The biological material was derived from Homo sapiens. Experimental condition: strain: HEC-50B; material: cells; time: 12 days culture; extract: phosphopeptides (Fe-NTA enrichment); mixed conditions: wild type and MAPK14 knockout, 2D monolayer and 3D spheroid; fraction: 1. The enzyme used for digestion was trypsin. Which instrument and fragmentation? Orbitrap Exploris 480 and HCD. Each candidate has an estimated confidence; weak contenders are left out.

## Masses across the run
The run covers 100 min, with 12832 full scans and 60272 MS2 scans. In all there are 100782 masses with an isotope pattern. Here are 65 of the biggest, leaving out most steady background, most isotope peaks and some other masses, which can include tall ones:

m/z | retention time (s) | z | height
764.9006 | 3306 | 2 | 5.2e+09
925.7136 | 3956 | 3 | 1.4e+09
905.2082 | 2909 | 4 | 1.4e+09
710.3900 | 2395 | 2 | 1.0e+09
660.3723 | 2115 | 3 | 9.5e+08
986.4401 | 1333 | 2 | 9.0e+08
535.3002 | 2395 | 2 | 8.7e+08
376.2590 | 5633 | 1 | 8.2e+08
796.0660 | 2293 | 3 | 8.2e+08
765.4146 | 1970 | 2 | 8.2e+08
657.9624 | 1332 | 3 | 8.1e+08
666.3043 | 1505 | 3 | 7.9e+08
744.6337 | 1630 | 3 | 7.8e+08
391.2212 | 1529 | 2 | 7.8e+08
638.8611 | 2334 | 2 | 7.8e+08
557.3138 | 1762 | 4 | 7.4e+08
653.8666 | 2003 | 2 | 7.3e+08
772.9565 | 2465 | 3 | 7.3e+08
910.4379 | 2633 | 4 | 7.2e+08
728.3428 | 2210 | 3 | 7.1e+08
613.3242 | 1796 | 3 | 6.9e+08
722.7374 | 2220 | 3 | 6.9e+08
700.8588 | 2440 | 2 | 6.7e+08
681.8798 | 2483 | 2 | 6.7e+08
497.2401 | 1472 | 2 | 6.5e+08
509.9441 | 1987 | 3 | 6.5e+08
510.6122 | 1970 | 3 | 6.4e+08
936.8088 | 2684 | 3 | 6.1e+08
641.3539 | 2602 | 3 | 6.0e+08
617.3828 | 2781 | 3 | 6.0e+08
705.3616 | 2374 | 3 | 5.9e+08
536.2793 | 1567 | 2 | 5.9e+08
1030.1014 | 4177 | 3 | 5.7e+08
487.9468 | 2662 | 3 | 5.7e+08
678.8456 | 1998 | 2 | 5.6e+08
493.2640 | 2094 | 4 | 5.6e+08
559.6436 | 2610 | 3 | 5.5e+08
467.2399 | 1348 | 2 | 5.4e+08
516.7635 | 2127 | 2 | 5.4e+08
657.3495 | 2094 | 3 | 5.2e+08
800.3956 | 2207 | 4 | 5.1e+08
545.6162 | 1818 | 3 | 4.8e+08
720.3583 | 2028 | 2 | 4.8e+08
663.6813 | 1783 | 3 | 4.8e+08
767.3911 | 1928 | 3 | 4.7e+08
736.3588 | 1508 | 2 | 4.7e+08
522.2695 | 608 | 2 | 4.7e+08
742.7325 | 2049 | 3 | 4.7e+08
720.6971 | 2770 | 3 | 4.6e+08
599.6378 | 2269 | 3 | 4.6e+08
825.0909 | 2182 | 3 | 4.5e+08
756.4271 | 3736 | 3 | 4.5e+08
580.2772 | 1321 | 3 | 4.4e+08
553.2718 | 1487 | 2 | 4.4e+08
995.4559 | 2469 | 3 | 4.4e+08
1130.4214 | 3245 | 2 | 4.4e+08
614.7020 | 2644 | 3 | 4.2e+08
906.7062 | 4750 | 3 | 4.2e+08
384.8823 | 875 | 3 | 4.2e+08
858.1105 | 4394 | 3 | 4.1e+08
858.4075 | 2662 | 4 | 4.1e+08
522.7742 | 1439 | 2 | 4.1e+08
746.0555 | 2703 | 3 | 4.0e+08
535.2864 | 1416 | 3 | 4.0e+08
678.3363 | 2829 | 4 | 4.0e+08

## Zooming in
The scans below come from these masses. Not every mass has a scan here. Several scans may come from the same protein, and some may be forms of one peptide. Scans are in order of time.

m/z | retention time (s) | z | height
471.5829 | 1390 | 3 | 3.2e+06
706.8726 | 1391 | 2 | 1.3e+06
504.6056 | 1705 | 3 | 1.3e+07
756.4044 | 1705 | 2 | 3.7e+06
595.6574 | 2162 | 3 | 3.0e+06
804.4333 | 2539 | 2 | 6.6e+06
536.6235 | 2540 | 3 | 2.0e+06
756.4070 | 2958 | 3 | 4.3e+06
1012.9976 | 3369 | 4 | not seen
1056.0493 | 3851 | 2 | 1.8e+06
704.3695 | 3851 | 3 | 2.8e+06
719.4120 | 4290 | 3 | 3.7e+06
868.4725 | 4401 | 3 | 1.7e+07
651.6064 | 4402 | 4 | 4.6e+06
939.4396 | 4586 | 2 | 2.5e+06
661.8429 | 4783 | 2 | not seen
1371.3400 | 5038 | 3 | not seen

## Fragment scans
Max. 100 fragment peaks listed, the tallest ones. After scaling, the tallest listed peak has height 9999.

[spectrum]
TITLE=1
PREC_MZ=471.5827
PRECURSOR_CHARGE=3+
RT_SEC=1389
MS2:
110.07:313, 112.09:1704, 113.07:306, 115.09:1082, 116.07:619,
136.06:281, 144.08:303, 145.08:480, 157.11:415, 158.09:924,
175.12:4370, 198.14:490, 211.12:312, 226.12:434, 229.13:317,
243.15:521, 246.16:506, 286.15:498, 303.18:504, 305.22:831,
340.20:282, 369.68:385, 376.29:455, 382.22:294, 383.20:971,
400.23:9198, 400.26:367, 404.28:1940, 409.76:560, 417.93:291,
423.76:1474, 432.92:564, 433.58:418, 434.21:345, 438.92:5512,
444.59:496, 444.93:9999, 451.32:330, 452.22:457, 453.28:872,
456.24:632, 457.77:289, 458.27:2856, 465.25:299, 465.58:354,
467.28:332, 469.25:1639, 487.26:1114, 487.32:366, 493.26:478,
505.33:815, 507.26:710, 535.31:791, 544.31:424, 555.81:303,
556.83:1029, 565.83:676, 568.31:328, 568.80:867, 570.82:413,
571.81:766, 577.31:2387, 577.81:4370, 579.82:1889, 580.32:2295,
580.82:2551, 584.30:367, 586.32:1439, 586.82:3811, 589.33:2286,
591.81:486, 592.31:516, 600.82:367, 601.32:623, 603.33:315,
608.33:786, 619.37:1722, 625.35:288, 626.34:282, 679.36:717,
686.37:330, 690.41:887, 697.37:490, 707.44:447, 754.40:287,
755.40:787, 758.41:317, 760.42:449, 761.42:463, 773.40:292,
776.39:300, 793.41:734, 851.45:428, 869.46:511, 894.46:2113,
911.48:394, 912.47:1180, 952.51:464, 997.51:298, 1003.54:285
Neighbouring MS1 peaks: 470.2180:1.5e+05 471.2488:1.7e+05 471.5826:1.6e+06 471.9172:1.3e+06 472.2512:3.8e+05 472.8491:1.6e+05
Interpretation: [+304.2071]-VTNARS[+79.9663]PGAR (99%)
From: Scaffold attachment factor B1 (SAFB, Q15424) (or a close relative)
Ions assigned:
175.12 y1
246.16 y2
303.18 y3
400.23 y4
404.28 b1
505.33 b2
619.37 b3
690.41 b4
423.76 b5++
507.26 b6++
584.30 b8++
157.11 y1-H2O
158.09 y1-NH3
229.13 y2-NH3
286.15 y3-NH3
382.22 y4-H2O
383.20 y4-NH3
469.25 y5-H3PO4
625.35 y6-H3PO4
911.48 y9-H3PO4
456.24 y9-H3PO4++
487.32 b2-H2O
458.27 b6-H3PO4++
535.31 b8-H3PO4++
376.29 a1
438.92 p-H3PO4+++
465.58 p-H2O+++
226.12 internal PGA
112.09 immonium R-NH3
305.22 whole tag

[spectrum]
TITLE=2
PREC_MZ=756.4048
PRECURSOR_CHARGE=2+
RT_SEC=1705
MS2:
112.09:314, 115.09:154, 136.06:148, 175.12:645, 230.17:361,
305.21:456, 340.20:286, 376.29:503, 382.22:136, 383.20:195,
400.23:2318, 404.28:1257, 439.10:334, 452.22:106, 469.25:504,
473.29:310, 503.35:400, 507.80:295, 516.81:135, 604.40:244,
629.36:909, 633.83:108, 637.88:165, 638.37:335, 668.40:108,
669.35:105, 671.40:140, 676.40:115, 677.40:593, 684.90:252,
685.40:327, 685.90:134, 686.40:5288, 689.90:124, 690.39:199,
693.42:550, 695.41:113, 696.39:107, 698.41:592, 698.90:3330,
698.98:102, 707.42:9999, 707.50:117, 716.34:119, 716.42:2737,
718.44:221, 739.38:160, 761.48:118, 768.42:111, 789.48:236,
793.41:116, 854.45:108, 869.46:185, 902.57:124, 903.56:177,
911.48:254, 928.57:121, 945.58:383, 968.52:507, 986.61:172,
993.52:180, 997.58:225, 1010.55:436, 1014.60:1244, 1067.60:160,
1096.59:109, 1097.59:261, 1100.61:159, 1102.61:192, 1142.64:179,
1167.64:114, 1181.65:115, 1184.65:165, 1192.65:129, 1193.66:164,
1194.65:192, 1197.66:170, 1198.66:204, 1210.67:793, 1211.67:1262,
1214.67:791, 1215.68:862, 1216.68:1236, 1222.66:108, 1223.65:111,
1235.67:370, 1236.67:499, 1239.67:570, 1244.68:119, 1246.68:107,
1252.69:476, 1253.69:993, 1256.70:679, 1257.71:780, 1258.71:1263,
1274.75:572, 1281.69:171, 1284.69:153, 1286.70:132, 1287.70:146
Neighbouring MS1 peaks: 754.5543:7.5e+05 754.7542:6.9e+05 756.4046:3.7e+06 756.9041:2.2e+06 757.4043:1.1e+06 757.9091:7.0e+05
Relative to scan 1, the neutral mass is about 99.07 Da heavier. Shared peaks include scan 1's b1, y1 and y4. Shifted by that mass, divided by the ion's charge: scan 1's b2 to 604.40 (b3 here), b3 to 718.44 (b4 here), b4 to 789.48 (b5 here), b5++ to 473.29 (b6++ here), b8++ to 633.83 (b9++ here).
Interpretation: [+304.2071]-VVTNARS[+79.9663]PGAR (99%)
From: Scaffold attachment factor B1 (SAFB, Q15424) (or a close relative)
Ions assigned:
175.12 y1
400.23 y4
404.28 b1
503.35 b2
604.40 b3
718.44 b4
789.48 b5
945.58 b6
473.29 b6++
633.83 b9++
669.35 b10++
382.22 y4-H2O
383.20 y4-NH3
469.25 y5-H3PO4
696.39 y7-H3PO4
911.48 y9-H3PO4
1010.55 y10-H3PO4
1014.60 b7-H3PO4
507.80 b7-H3PO4++
376.29 a1
761.48 a5
707.42 p-H3PO4++
112.09 immonium R-NH3
305.21 whole tag

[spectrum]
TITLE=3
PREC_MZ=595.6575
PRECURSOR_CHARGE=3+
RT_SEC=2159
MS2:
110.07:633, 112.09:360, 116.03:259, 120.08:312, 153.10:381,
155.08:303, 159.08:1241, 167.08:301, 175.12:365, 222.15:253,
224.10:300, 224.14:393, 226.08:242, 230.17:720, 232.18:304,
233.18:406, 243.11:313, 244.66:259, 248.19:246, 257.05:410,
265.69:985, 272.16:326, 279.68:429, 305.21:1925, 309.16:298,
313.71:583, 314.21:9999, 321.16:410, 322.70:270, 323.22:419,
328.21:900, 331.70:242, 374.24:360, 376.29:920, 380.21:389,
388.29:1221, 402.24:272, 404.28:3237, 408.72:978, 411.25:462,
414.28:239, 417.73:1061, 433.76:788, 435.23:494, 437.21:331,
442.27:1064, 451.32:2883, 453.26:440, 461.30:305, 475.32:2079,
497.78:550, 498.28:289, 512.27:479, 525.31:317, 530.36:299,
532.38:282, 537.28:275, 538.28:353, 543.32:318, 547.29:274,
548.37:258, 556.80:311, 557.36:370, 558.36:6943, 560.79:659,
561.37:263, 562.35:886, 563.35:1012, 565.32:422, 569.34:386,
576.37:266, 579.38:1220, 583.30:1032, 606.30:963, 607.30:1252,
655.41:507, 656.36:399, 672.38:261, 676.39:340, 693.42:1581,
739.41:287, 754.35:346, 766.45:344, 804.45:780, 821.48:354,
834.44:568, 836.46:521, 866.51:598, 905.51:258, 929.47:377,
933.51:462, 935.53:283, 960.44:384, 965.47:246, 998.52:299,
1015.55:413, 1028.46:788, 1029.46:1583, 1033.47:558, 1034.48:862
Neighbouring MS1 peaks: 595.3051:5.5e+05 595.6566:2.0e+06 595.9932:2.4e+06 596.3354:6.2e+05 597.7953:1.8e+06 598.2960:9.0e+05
Interpretation: [+304.2071]-VAT[+79.9663]PPNQNQK[+304.2071] (99%)
From: Transmembrane protein 214 (TMEM214, Q6NUQ4)
Ions assigned:
451.32 y1
579.38 y2
693.42 y3
821.48 y4
411.25 y4++
935.53 y5
565.32 y7++
404.28 b1
475.32 b2
561.37 y2-H2O
562.35 y2-NH3
676.39 y3-NH3
804.45 y4-NH3
1015.55 y6-NH3
556.80 y7-NH3++
558.36 b3-H3PO4
655.41 b4-H3PO4
866.51 b6-H3PO4
376.29 a1
309.16 internal PPN
437.21 internal PPNQ
305.21 whole tag

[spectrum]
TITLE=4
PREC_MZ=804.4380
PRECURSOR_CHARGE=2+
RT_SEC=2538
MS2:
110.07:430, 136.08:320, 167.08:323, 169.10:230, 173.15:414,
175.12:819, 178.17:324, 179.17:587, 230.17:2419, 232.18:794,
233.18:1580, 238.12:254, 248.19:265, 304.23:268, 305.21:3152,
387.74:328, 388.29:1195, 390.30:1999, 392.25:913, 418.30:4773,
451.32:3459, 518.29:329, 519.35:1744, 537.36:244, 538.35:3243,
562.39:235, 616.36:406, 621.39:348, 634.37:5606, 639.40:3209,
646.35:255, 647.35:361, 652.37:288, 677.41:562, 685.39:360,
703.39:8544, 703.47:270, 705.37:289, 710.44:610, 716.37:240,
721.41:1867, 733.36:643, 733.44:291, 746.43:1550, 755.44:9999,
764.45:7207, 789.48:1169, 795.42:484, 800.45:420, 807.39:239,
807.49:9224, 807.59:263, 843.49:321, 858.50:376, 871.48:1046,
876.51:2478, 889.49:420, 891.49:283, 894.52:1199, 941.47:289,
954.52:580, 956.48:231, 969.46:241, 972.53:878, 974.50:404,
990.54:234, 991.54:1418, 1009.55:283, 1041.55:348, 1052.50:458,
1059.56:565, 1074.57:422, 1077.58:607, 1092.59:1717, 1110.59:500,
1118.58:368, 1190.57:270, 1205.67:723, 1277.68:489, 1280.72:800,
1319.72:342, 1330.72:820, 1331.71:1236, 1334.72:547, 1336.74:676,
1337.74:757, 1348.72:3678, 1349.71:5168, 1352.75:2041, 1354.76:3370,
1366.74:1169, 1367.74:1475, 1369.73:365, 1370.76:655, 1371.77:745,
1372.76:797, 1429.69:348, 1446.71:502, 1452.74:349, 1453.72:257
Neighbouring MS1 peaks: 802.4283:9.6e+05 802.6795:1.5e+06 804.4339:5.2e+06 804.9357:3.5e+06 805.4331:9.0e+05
Interpretation: [+304.2071]-LTDS[+79.9663]PATSK[+304.2071] (90%)
From: Zinc finger homeobox protein 3 (ZFHX3, Q15911)
Ions assigned:
451.32 y1
538.35 y2
639.40 y3
710.44 y4
807.49 y5
1190.57 y8
418.30 b1
519.35 b2
634.37 b3
969.46 b6
621.39 y3-H2O
789.48 y5-H2O
876.51 y6-H3PO4
956.48 y6-H2O
991.54 y7-H3PO4
1092.59 y8-H3PO4
616.36 b3-H2O
703.39 b4-H3PO4
800.45 b5-H3PO4
871.48 b6-H3PO4
972.53 b7-H3PO4
1052.50 b7-H2O
1059.56 b8-H3PO4
390.30 a1
941.47 a6
755.44 p-H3PO4++
795.42 p-H2O++
169.10 internal PA
305.21 whole tag

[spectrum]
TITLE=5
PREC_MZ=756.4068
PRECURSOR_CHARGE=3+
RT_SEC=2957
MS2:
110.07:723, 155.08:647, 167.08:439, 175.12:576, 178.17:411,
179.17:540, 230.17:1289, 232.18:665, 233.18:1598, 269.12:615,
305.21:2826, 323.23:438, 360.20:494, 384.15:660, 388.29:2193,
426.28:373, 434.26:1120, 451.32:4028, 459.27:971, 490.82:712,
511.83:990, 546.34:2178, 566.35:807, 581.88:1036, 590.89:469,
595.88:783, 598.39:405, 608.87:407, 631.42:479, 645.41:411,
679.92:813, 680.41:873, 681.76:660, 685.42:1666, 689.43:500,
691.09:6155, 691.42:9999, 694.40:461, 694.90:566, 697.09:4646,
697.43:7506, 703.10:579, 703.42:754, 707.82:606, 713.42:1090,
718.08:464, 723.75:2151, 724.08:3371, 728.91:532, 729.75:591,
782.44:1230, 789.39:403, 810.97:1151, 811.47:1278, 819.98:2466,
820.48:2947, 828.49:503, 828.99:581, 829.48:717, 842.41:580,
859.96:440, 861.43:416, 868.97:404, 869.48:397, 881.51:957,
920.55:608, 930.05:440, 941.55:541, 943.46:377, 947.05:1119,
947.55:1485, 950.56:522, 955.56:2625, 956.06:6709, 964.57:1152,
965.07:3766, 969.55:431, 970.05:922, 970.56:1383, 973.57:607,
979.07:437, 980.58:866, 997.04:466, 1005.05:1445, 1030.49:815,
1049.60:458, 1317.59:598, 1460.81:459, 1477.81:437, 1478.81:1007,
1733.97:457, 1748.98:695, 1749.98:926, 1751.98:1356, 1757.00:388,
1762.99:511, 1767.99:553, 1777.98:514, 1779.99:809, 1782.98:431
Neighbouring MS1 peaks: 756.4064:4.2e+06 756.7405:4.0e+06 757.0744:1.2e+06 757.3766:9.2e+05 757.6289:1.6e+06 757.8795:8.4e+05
Interpretation: [+304.2071]-EK[+304.2071]RS[+79.9663]VVS[+79.9663]FDK[+304.2071] (99%)
From: Scaffold attachment factor B1 (SAFB, Q15424)
Ions assigned:
451.32 y1
566.35 y2
713.42 y3
434.26 b1
511.83 b3++
694.40 b6++
782.44 y4-H3PO4
881.51 y5-H3PO4
980.58 y6-H3PO4
546.34 b4-H3PO4++
595.88 b5-H3PO4++
645.41 b6-H3PO4++
728.91 b7-H3PO4++
859.96 b9-H3PO4++
723.75 p-H3PO4+++
305.21 whole tag
694.90 b6++ iso1
724.08 p-H3PO4+++ iso1

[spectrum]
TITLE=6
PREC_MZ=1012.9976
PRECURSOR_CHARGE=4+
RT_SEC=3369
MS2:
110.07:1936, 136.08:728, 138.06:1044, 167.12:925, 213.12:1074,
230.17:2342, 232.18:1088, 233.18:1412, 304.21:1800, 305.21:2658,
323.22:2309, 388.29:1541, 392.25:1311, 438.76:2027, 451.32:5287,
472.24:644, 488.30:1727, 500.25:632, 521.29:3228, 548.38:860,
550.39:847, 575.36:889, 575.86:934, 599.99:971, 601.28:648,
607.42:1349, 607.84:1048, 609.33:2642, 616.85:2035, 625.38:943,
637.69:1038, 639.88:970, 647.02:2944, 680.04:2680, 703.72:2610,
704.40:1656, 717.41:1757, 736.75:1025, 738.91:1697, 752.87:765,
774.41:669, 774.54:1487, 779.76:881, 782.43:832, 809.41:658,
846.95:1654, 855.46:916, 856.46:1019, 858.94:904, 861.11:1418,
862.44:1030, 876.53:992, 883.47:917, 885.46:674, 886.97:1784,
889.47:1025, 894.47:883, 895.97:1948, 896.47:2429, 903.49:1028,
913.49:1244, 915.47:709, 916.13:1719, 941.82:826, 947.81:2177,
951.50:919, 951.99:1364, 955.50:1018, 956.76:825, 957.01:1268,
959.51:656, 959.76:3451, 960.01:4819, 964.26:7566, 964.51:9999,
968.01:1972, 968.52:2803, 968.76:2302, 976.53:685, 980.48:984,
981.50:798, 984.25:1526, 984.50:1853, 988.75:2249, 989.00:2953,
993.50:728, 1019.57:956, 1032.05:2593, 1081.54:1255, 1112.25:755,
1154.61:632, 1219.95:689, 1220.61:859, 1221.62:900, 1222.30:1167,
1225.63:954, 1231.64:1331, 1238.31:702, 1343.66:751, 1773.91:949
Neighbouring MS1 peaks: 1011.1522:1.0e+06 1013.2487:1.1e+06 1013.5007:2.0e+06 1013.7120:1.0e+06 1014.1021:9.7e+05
Interpretation: [+304.2071]-SEPVK[+304.2071]EES[+79.9663]SELEQPFAQDTS[+79.9663]SVGPDRK[+304.2071] (30%); [+304.2071]-SEPVK[+304.2071]EES[+79.9663]SELEQPFAQDT[+79.9663]SSVGPDRK[+304.2071] (25%); [+304.2071]-SEPVK[+304.2071]EES[+79.9663]SELEQPFAQDTSS[+79.9663]VGPDRK[+304.2071] (25%); [+304.2071]-SEPVK[+304.2071]EESS[+79.9663]ELEQPFAQDTS[+79.9663]SVGPDRK[+304.2071] (5%)
From: Scaffold attachment factor B1 (SAFB, Q15424) (or a close relative)
Ions assigned (first sequence):
451.32 y1
607.42 y2
304.21 y2++
876.53 y5
438.76 y5++
488.30 y6++
392.25 b1
521.29 b2
717.41 b4
575.36 b5++
639.88 b6++
704.40 b7++
616.85 y9-H3PO4++
895.97 y14-H3PO4++
960.01 y15-H3PO4++
738.91 b8-H3PO4++
782.43 b9-H3PO4++
846.95 b10-H3PO4++
903.49 b11-H3PO4++
968.01 b12-H3PO4++
1032.05 b13-H3PO4++
305.21 whole tag
575.86 b5++ iso1
896.47 y14-H3PO4++ iso1
968.52 b12-H3PO4++ iso1

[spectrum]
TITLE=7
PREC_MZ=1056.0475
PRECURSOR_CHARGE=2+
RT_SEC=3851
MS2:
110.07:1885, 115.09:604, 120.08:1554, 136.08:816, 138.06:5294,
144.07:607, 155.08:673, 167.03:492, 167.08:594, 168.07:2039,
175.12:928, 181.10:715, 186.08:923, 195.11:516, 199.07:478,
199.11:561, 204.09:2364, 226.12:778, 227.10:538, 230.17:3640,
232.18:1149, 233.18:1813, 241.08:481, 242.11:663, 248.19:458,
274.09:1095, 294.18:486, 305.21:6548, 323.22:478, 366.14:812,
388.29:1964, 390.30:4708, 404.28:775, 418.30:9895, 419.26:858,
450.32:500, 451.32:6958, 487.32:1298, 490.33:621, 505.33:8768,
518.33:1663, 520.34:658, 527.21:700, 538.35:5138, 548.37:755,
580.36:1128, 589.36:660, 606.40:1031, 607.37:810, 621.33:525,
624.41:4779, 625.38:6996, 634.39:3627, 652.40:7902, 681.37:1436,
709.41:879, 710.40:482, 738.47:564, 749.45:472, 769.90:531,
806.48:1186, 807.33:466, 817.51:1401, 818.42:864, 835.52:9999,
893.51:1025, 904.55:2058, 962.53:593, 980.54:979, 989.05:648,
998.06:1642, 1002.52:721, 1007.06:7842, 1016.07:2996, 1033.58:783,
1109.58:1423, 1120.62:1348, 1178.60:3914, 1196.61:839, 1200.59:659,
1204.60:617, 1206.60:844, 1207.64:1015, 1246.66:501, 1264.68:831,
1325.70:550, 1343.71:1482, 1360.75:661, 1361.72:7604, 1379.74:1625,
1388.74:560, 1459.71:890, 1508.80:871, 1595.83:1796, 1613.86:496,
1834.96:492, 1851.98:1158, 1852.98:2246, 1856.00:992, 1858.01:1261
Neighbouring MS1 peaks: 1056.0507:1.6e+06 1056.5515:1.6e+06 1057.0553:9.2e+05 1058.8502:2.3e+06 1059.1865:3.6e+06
Interpretation: [+304.2071]-ISFPGSSES[+79.9663]PLSSK[+304.2071] (99%)
From: Zinc finger homeobox protein 3 (ZFHX3, Q15911)
Ions assigned:
451.32 y1
538.35 y2
625.38 y3
738.47 y4
835.52 y5
1002.52 y6
1459.71 y11
418.30 b1
505.33 b2
652.40 b3
749.45 b4
806.48 b5
893.51 b6
980.54 b7
1109.58 b8
520.34 y2-H2O
607.37 y3-H2O
817.51 y5-H2O
904.55 y6-H3PO4
1033.58 y7-H3PO4
1120.62 y8-H3PO4
1200.59 y8-H2O
1207.64 y9-H3PO4
1264.68 y10-H3PO4
1361.72 y11-H3PO4
681.37 y11-H3PO4++
1508.80 y12-H3PO4
1595.83 y13-H3PO4
487.32 b2-H2O
634.39 b3-H2O
962.53 b7-H2O
1178.60 b9-H3PO4
1388.74 b11-H3PO4
390.30 a1
624.41 a3
1007.06 p-H3PO4++
155.08 internal PG
242.11 internal PGS
120.08 immonium F
305.21 whole tag

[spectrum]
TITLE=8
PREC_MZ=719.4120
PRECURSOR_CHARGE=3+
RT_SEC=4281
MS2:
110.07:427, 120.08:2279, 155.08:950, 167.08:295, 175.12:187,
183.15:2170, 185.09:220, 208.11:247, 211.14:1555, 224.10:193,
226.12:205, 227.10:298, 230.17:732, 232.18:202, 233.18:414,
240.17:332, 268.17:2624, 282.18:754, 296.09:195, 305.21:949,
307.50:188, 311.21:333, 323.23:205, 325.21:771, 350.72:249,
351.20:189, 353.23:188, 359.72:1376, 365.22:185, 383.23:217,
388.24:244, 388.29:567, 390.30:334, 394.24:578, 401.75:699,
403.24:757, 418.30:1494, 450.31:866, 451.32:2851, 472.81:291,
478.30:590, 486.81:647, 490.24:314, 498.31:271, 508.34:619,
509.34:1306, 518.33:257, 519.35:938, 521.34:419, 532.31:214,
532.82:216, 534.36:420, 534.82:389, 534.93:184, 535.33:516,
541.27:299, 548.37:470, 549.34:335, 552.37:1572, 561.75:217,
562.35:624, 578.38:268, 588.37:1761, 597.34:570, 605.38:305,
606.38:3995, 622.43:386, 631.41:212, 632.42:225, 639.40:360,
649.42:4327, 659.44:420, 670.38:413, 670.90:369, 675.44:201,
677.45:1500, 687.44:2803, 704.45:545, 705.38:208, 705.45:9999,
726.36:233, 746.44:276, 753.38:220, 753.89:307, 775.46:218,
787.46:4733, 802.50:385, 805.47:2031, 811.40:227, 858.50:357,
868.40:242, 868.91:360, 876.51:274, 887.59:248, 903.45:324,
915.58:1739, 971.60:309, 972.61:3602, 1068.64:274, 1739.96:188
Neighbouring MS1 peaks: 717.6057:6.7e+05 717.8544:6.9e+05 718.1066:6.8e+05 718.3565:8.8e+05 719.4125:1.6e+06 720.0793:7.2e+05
Interpretation: [+304.2071]-ITSVPLGPLASS[+79.9663]PTK[+304.2071] (98%)
From: Zinc finger homeobox protein 3 (ZFHX3, Q15911)
Ions assigned:
451.32 y1
552.37 y2
649.42 y3
325.21 y3++
903.45 y5
418.30 b1
519.35 b2
606.38 b3
705.45 b4
802.50 b5
915.58 b6
972.61 b7
534.36 y2-H2O
631.41 y3-H2O
359.72 y4-H3PO4++
805.47 y5-H3PO4
403.24 y5-H3PO4++
876.51 y6-H3PO4
588.37 b3-H2O
687.44 b4-H2O
390.30 a1
578.38 a3
677.45 a4
887.59 a6
155.08 internal GP
183.15 internal PL-CO
211.14 internal PL
268.17 internal PLG
282.18 internal PLA
365.22 internal PLGP
478.30 internal PLGPL
549.34 internal PLGPLA
305.21 whole tag

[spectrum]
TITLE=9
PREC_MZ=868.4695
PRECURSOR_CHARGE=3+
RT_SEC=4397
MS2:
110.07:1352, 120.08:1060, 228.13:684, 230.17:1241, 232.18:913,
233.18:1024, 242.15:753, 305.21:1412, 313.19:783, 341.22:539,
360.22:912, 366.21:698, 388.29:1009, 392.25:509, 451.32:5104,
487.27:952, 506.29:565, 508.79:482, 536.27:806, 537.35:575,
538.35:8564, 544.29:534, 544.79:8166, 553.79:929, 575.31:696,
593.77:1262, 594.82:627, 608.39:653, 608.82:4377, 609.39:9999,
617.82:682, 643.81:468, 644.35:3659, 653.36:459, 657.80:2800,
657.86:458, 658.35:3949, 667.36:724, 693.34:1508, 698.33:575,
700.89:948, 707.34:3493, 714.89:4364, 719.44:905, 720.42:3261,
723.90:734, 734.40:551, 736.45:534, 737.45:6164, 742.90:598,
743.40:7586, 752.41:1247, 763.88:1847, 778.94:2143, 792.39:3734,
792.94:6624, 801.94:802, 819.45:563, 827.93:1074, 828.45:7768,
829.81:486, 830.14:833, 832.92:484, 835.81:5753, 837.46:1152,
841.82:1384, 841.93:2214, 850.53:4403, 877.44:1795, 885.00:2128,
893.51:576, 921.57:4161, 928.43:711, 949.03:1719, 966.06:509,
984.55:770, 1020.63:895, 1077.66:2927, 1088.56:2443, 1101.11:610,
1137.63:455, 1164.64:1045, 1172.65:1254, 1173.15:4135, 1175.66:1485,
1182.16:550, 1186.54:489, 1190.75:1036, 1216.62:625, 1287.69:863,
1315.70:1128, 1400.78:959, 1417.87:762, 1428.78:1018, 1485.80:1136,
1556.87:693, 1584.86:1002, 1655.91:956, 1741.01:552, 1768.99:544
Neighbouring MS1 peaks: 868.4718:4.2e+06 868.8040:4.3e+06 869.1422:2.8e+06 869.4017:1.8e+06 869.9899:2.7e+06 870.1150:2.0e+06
Interpretation: [+304.2071]-SNS[+79.9663]RLEDQVIGVALQASK[+304.2071] (98%)
From: Glutamine and serine-rich protein 1 (QSER1, Q2KHR3)
Ions assigned:
451.32 y1
538.35 y2
609.39 y3
737.45 y4
850.53 y5
921.57 y6
1020.63 y7
1077.66 y8
1190.75 y9
1417.87 y11
966.06 y15++
392.25 b1
506.29 b2
1186.54 b7
593.77 b7++
657.80 b8++
707.34 b9++
763.88 b10++
792.39 b11++
841.93 b12++
877.44 b13++
719.44 y4-H2O
720.42 y4-NH3
360.22 y4-H2O++
575.31 b3-H3PO4
366.21 b4-H3PO4++
487.27 b6-H3PO4++
1088.56 b7-H3PO4
544.79 b7-H3PO4++
1216.62 b8-H3PO4
608.82 b8-H3PO4++
1315.70 b9-H3PO4
658.35 b9-H3PO4++
698.33 b9-H2O++
1428.78 b10-H3PO4
714.89 b10-H3PO4++
1485.80 b11-H3PO4
743.40 b11-H3PO4++
1584.86 b12-H3PO4
792.94 b12-H3PO4++
832.92 b12-H2O++
1655.91 b13-H3PO4
828.45 b13-H3PO4++
1768.99 b14-H3PO4
885.00 b14-H3PO4++
949.03 b15-H3PO4++
984.55 b16-H3PO4++
835.81 p-H3PO4+++
228.13 internal QV
242.15 internal LQ
313.19 internal ALQ
341.22 internal QVI
305.21 whole tag

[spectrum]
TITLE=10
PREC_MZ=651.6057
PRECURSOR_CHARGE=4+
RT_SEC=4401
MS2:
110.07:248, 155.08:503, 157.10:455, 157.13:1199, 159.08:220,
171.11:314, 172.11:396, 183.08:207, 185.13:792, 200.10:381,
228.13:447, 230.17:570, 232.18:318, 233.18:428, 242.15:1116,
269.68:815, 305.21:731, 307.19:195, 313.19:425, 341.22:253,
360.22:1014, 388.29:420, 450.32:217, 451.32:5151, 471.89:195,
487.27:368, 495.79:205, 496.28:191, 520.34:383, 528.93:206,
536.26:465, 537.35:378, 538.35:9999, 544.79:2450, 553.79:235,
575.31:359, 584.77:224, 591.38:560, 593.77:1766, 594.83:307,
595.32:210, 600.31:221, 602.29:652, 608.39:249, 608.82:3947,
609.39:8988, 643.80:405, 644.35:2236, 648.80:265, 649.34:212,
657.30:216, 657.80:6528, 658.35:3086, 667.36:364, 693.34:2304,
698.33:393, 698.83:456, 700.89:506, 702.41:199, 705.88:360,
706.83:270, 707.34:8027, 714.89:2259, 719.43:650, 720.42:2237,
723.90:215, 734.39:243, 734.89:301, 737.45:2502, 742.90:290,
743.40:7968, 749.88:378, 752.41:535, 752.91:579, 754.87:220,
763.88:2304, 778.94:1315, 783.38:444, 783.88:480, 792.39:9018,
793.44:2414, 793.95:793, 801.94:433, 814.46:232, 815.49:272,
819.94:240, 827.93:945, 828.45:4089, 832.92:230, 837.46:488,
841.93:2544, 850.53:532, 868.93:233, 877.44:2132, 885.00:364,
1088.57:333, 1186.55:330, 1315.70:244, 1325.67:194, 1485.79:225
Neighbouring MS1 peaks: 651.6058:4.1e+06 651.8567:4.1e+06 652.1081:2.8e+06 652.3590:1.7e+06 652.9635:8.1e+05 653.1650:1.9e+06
The same neutral mass as scan 9, in a different charge state and at about the same time. A modification may sit on another residue here, which would move the fragments between the two sites. Recurring here: scan 9's b11++, b12++, b13++, y1, y2, y3, y4 and y5.
Interpretation: [+304.2071]-S[+79.9663]NSRLEDQVIGVALQASK[+304.2071] (65%); [+304.2071]-SNS[+79.9663]RLEDQVIGVALQASK[+304.2071] (35%)
From: Glutamine and serine-rich protein 1 (QSER1, Q2KHR3)
Ions assigned (first sequence):
451.32 y1
538.35 y2
269.68 y2++
609.39 y3
737.45 y4
850.53 y5
536.26 b6++
1186.55 b7
593.77 b7++
657.80 b8++
707.34 b9++
763.88 b10++
792.39 b11++
841.93 b12++
877.44 b13++
520.34 y2-H2O
591.38 y3-H2O
719.43 y4-H2O
720.42 y4-NH3
360.22 y4-H2O++
575.31 b3-H3PO4
487.27 b6-H3PO4++
1088.57 b7-H3PO4
544.79 b7-H3PO4++
584.77 b7-H2O++
608.82 b8-H3PO4++
648.80 b8-H2O++
1315.70 b9-H3PO4
658.35 b9-H3PO4++
698.33 b9-H2O++
698.83 b9-NH3++
714.89 b10-H3PO4++
754.87 b10-H2O++
1485.79 b11-H3PO4
743.40 b11-H3PO4++
783.38 b11-H2O++
783.88 b11-NH3++
832.92 b12-H2O++
828.45 b13-H3PO4++
868.93 b13-NH3++
885.00 b14-H3PO4++
157.10 internal GV
157.13 internal AL-CO
159.08 internal AS
171.11 internal IG
172.11 internal QA-CO
185.13 internal AL
200.10 internal QA
228.13 internal QV
242.15 internal LQ
313.19 internal ALQ
341.22 internal QVI
305.21 whole tag

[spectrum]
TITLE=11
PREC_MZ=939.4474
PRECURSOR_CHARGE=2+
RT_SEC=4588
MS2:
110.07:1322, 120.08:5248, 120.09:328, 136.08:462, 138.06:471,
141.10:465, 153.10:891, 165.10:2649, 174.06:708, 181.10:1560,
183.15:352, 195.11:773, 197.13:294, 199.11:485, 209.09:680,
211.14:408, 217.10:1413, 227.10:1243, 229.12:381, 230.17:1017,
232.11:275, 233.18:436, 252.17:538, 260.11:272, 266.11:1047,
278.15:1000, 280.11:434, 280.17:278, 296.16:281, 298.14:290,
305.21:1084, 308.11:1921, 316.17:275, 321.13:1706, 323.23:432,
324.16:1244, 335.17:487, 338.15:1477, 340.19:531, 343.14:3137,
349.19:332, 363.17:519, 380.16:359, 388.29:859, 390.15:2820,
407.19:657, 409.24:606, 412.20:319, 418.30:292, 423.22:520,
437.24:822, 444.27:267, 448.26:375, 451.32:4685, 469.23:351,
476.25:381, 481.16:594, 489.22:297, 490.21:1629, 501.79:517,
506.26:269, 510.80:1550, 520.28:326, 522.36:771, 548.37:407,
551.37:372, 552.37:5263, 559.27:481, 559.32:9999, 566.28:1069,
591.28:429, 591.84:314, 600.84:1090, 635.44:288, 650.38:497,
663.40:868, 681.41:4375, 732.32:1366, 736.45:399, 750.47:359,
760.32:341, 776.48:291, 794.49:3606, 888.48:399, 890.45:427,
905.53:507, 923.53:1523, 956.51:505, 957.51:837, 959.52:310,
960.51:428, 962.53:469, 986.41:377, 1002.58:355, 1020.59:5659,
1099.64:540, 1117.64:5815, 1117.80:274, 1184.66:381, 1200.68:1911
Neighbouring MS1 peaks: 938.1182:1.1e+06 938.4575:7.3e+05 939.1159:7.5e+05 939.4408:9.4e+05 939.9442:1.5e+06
Interpretation: [+42.0106]-MFC[+57.0215]VT[+79.9663]PPELETK[+304.2071] (90%)
From: Phosphoribosyl pyrophosphate synthase-associated protein 2 (PRPSAP2, O60256)
Ions assigned:
451.32 y1
552.37 y2
681.41 y3
794.49 y4
923.53 y5
1020.59 y6
510.80 y6++
1117.64 y7
559.32 y7++
174.06 b1
321.13 b2
481.16 b3
663.40 y3-H2O
776.48 y4-H2O
905.53 y5-H2O
1002.58 y6-H2O
501.79 y6-H2O++
1099.64 y7-H2O
1200.68 y8-H3PO4
600.84 y8-H3PO4++
650.38 y9-H3PO4++
760.32 b6-H3PO4
986.41 b8-H3PO4
890.45 p-H3PO4++
195.11 internal PP
199.11 internal PE-CO
209.09 internal PE-H2O
227.10 internal PE
232.11 internal C[+57.0215]V-CO
260.11 internal C[+57.0215]V
280.11 internal FC[+57.0215]-CO
308.11 internal FC[+57.0215]
324.16 internal PPE
340.19 internal PEL
437.24 internal PPEL
469.23 internal PELE
566.28 internal PPELE
120.08 immonium F
305.21 whole tag

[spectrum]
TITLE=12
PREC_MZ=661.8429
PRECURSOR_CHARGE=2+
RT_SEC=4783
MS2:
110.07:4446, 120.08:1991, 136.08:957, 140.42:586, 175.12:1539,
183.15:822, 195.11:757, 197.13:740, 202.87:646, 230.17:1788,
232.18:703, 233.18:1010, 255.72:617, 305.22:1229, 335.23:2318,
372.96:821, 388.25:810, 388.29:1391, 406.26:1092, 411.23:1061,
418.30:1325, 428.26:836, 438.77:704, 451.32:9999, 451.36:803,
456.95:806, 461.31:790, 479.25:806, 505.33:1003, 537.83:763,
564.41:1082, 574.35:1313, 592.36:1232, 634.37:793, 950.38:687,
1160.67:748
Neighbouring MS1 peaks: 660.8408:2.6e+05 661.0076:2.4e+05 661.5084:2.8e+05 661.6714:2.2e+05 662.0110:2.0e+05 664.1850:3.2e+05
Interpretation: none found

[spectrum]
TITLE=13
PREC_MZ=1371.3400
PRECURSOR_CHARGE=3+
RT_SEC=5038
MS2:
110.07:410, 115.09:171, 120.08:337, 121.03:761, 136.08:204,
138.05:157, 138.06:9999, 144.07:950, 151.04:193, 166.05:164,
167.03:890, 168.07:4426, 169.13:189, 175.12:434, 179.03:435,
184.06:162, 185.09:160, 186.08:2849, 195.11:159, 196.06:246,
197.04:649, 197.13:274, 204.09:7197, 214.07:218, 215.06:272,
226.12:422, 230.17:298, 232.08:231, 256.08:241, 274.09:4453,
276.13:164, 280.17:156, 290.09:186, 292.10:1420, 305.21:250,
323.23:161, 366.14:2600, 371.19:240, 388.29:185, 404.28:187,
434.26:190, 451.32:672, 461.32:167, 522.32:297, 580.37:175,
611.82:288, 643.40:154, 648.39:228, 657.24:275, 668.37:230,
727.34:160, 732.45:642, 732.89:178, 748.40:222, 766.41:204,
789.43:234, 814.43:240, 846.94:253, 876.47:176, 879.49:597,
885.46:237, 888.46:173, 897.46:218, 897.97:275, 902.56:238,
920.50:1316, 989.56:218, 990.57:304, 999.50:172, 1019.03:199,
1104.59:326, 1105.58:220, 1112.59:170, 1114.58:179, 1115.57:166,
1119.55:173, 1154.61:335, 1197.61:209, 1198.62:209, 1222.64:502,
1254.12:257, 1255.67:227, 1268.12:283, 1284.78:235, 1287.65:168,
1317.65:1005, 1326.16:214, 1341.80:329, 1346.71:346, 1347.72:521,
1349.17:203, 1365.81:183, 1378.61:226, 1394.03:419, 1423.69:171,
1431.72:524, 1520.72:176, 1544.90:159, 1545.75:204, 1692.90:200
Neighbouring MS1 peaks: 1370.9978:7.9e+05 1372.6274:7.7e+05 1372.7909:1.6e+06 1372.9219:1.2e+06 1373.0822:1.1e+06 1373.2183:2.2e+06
Interpretation: [+304.2071]-ETINNLDTS[+79.9663]SSDFTILQEIEEPSLEPENEK[+304.2071] picked at isotope +2 (20%); [+304.2071]-ETINNLDT[+79.9663]SSSDFTILQEIEEPSLEPENEK[+304.2071] picked at isotope +2 (15%); [+304.2071]-ETINNLDTSS[+79.9663]SDFTILQEIEEPSLEPENEK[+304.2071] picked at isotope +2 (10%); [+304.2071]-ETINNLDTSSS[+79.9663]DFTILQEIEEPSLEPENEK[+304.2071] picked at isotope +2 (10%); another sequence or form (45%)
From: Scaffold attachment factor B1 (SAFB, Q15424), if the peptide is right
Ions assigned (first sequence):
451.32 y1
580.37 y2
920.50 y5
1346.71 y9
1326.16 y20++
434.26 b1
648.39 b3
876.47 b5
989.56 b6
1104.59 b7
1317.65 y20-NH3++
120.08 immonium F
305.21 whole tag
990.57 b6 iso1
1347.72 y9 iso1

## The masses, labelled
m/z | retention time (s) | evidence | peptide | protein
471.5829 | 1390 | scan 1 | [+304.2071]-VTNARS[+79.9663]PGAR | SAFB (or a close relative)
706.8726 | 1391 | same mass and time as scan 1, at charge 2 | [+304.2071]-VTNARS[+79.9663]PGAR | SAFB (or a close relative)
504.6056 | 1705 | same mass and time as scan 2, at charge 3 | [+304.2071]-VVTNARS[+79.9663]PGAR | SAFB (or a close relative)
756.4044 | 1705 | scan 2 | [+304.2071]-VVTNARS[+79.9663]PGAR | SAFB (or a close relative)
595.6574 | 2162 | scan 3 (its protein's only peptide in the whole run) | [+304.2071]-VAT[+79.9663]PPNQNQK[+304.2071] | TMEM214 (rests on one peptide)
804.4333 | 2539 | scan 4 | [+304.2071]-LTDS[+79.9663]PATSK[+304.2071] | ZFHX3
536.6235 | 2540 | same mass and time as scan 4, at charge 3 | [+304.2071]-LTDS[+79.9663]PATSK[+304.2071] | ZFHX3
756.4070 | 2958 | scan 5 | [+304.2071]-EK[+304.2071]RS[+79.9663]VVS[+79.9663]FDK[+304.2071] | SAFB
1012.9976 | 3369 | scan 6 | [+304.2071]-SEPVK[+304.2071]EES[+79.9663]SELEQPFAQDTS[+79.9663]SVGPDRK[+304.2071] (site uncertain) | SAFB (or a close relative)
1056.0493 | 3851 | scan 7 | [+304.2071]-ISFPGSSES[+79.9663]PLSSK[+304.2071] | ZFHX3
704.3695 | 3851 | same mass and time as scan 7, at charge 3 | [+304.2071]-ISFPGSSES[+79.9663]PLSSK[+304.2071] | ZFHX3
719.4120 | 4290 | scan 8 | [+304.2071]-ITSVPLGPLASS[+79.9663]PTK[+304.2071] | ZFHX3
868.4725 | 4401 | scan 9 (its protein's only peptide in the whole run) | [+304.2071]-SNS[+79.9663]RLEDQVIGVALQASK[+304.2071] | QSER1 (rests on one peptide)
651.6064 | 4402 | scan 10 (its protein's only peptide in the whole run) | [+304.2071]-S[+79.9663]NSRLEDQVIGVALQASK[+304.2071] (site uncertain) | QSER1 (rests on one peptide)
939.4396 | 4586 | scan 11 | [+42.0106]-MFC[+57.0215]VT[+79.9663]PPELETK[+304.2071] | PRPSAP2
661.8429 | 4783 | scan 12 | unknown | -
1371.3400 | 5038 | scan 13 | [+304.2071]-ETINNLDTS[+79.9663]SSDFTILQEIEEPSLEPENEK[+304.2071] picked at isotope +2 (only a guess) | SAFB, if the peptide is right

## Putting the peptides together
- Scans 1, 2, 5 and 6: 4 peptides of Scaffold attachment factor B1 (SAFB, Q15424). These scans cover residues 227-253, 437-447 and 598-607 of its 915 residues. 3 of the peptides could also come from a close relative. Scan 13 may belong here too.
- Scans 4, 7 and 8: 3 peptides of Zinc finger homeobox protein 3 (ZFHX3, Q15911). These scans cover residues 415-429, 1186-1194 and 1196-1209 of its 3703 residues.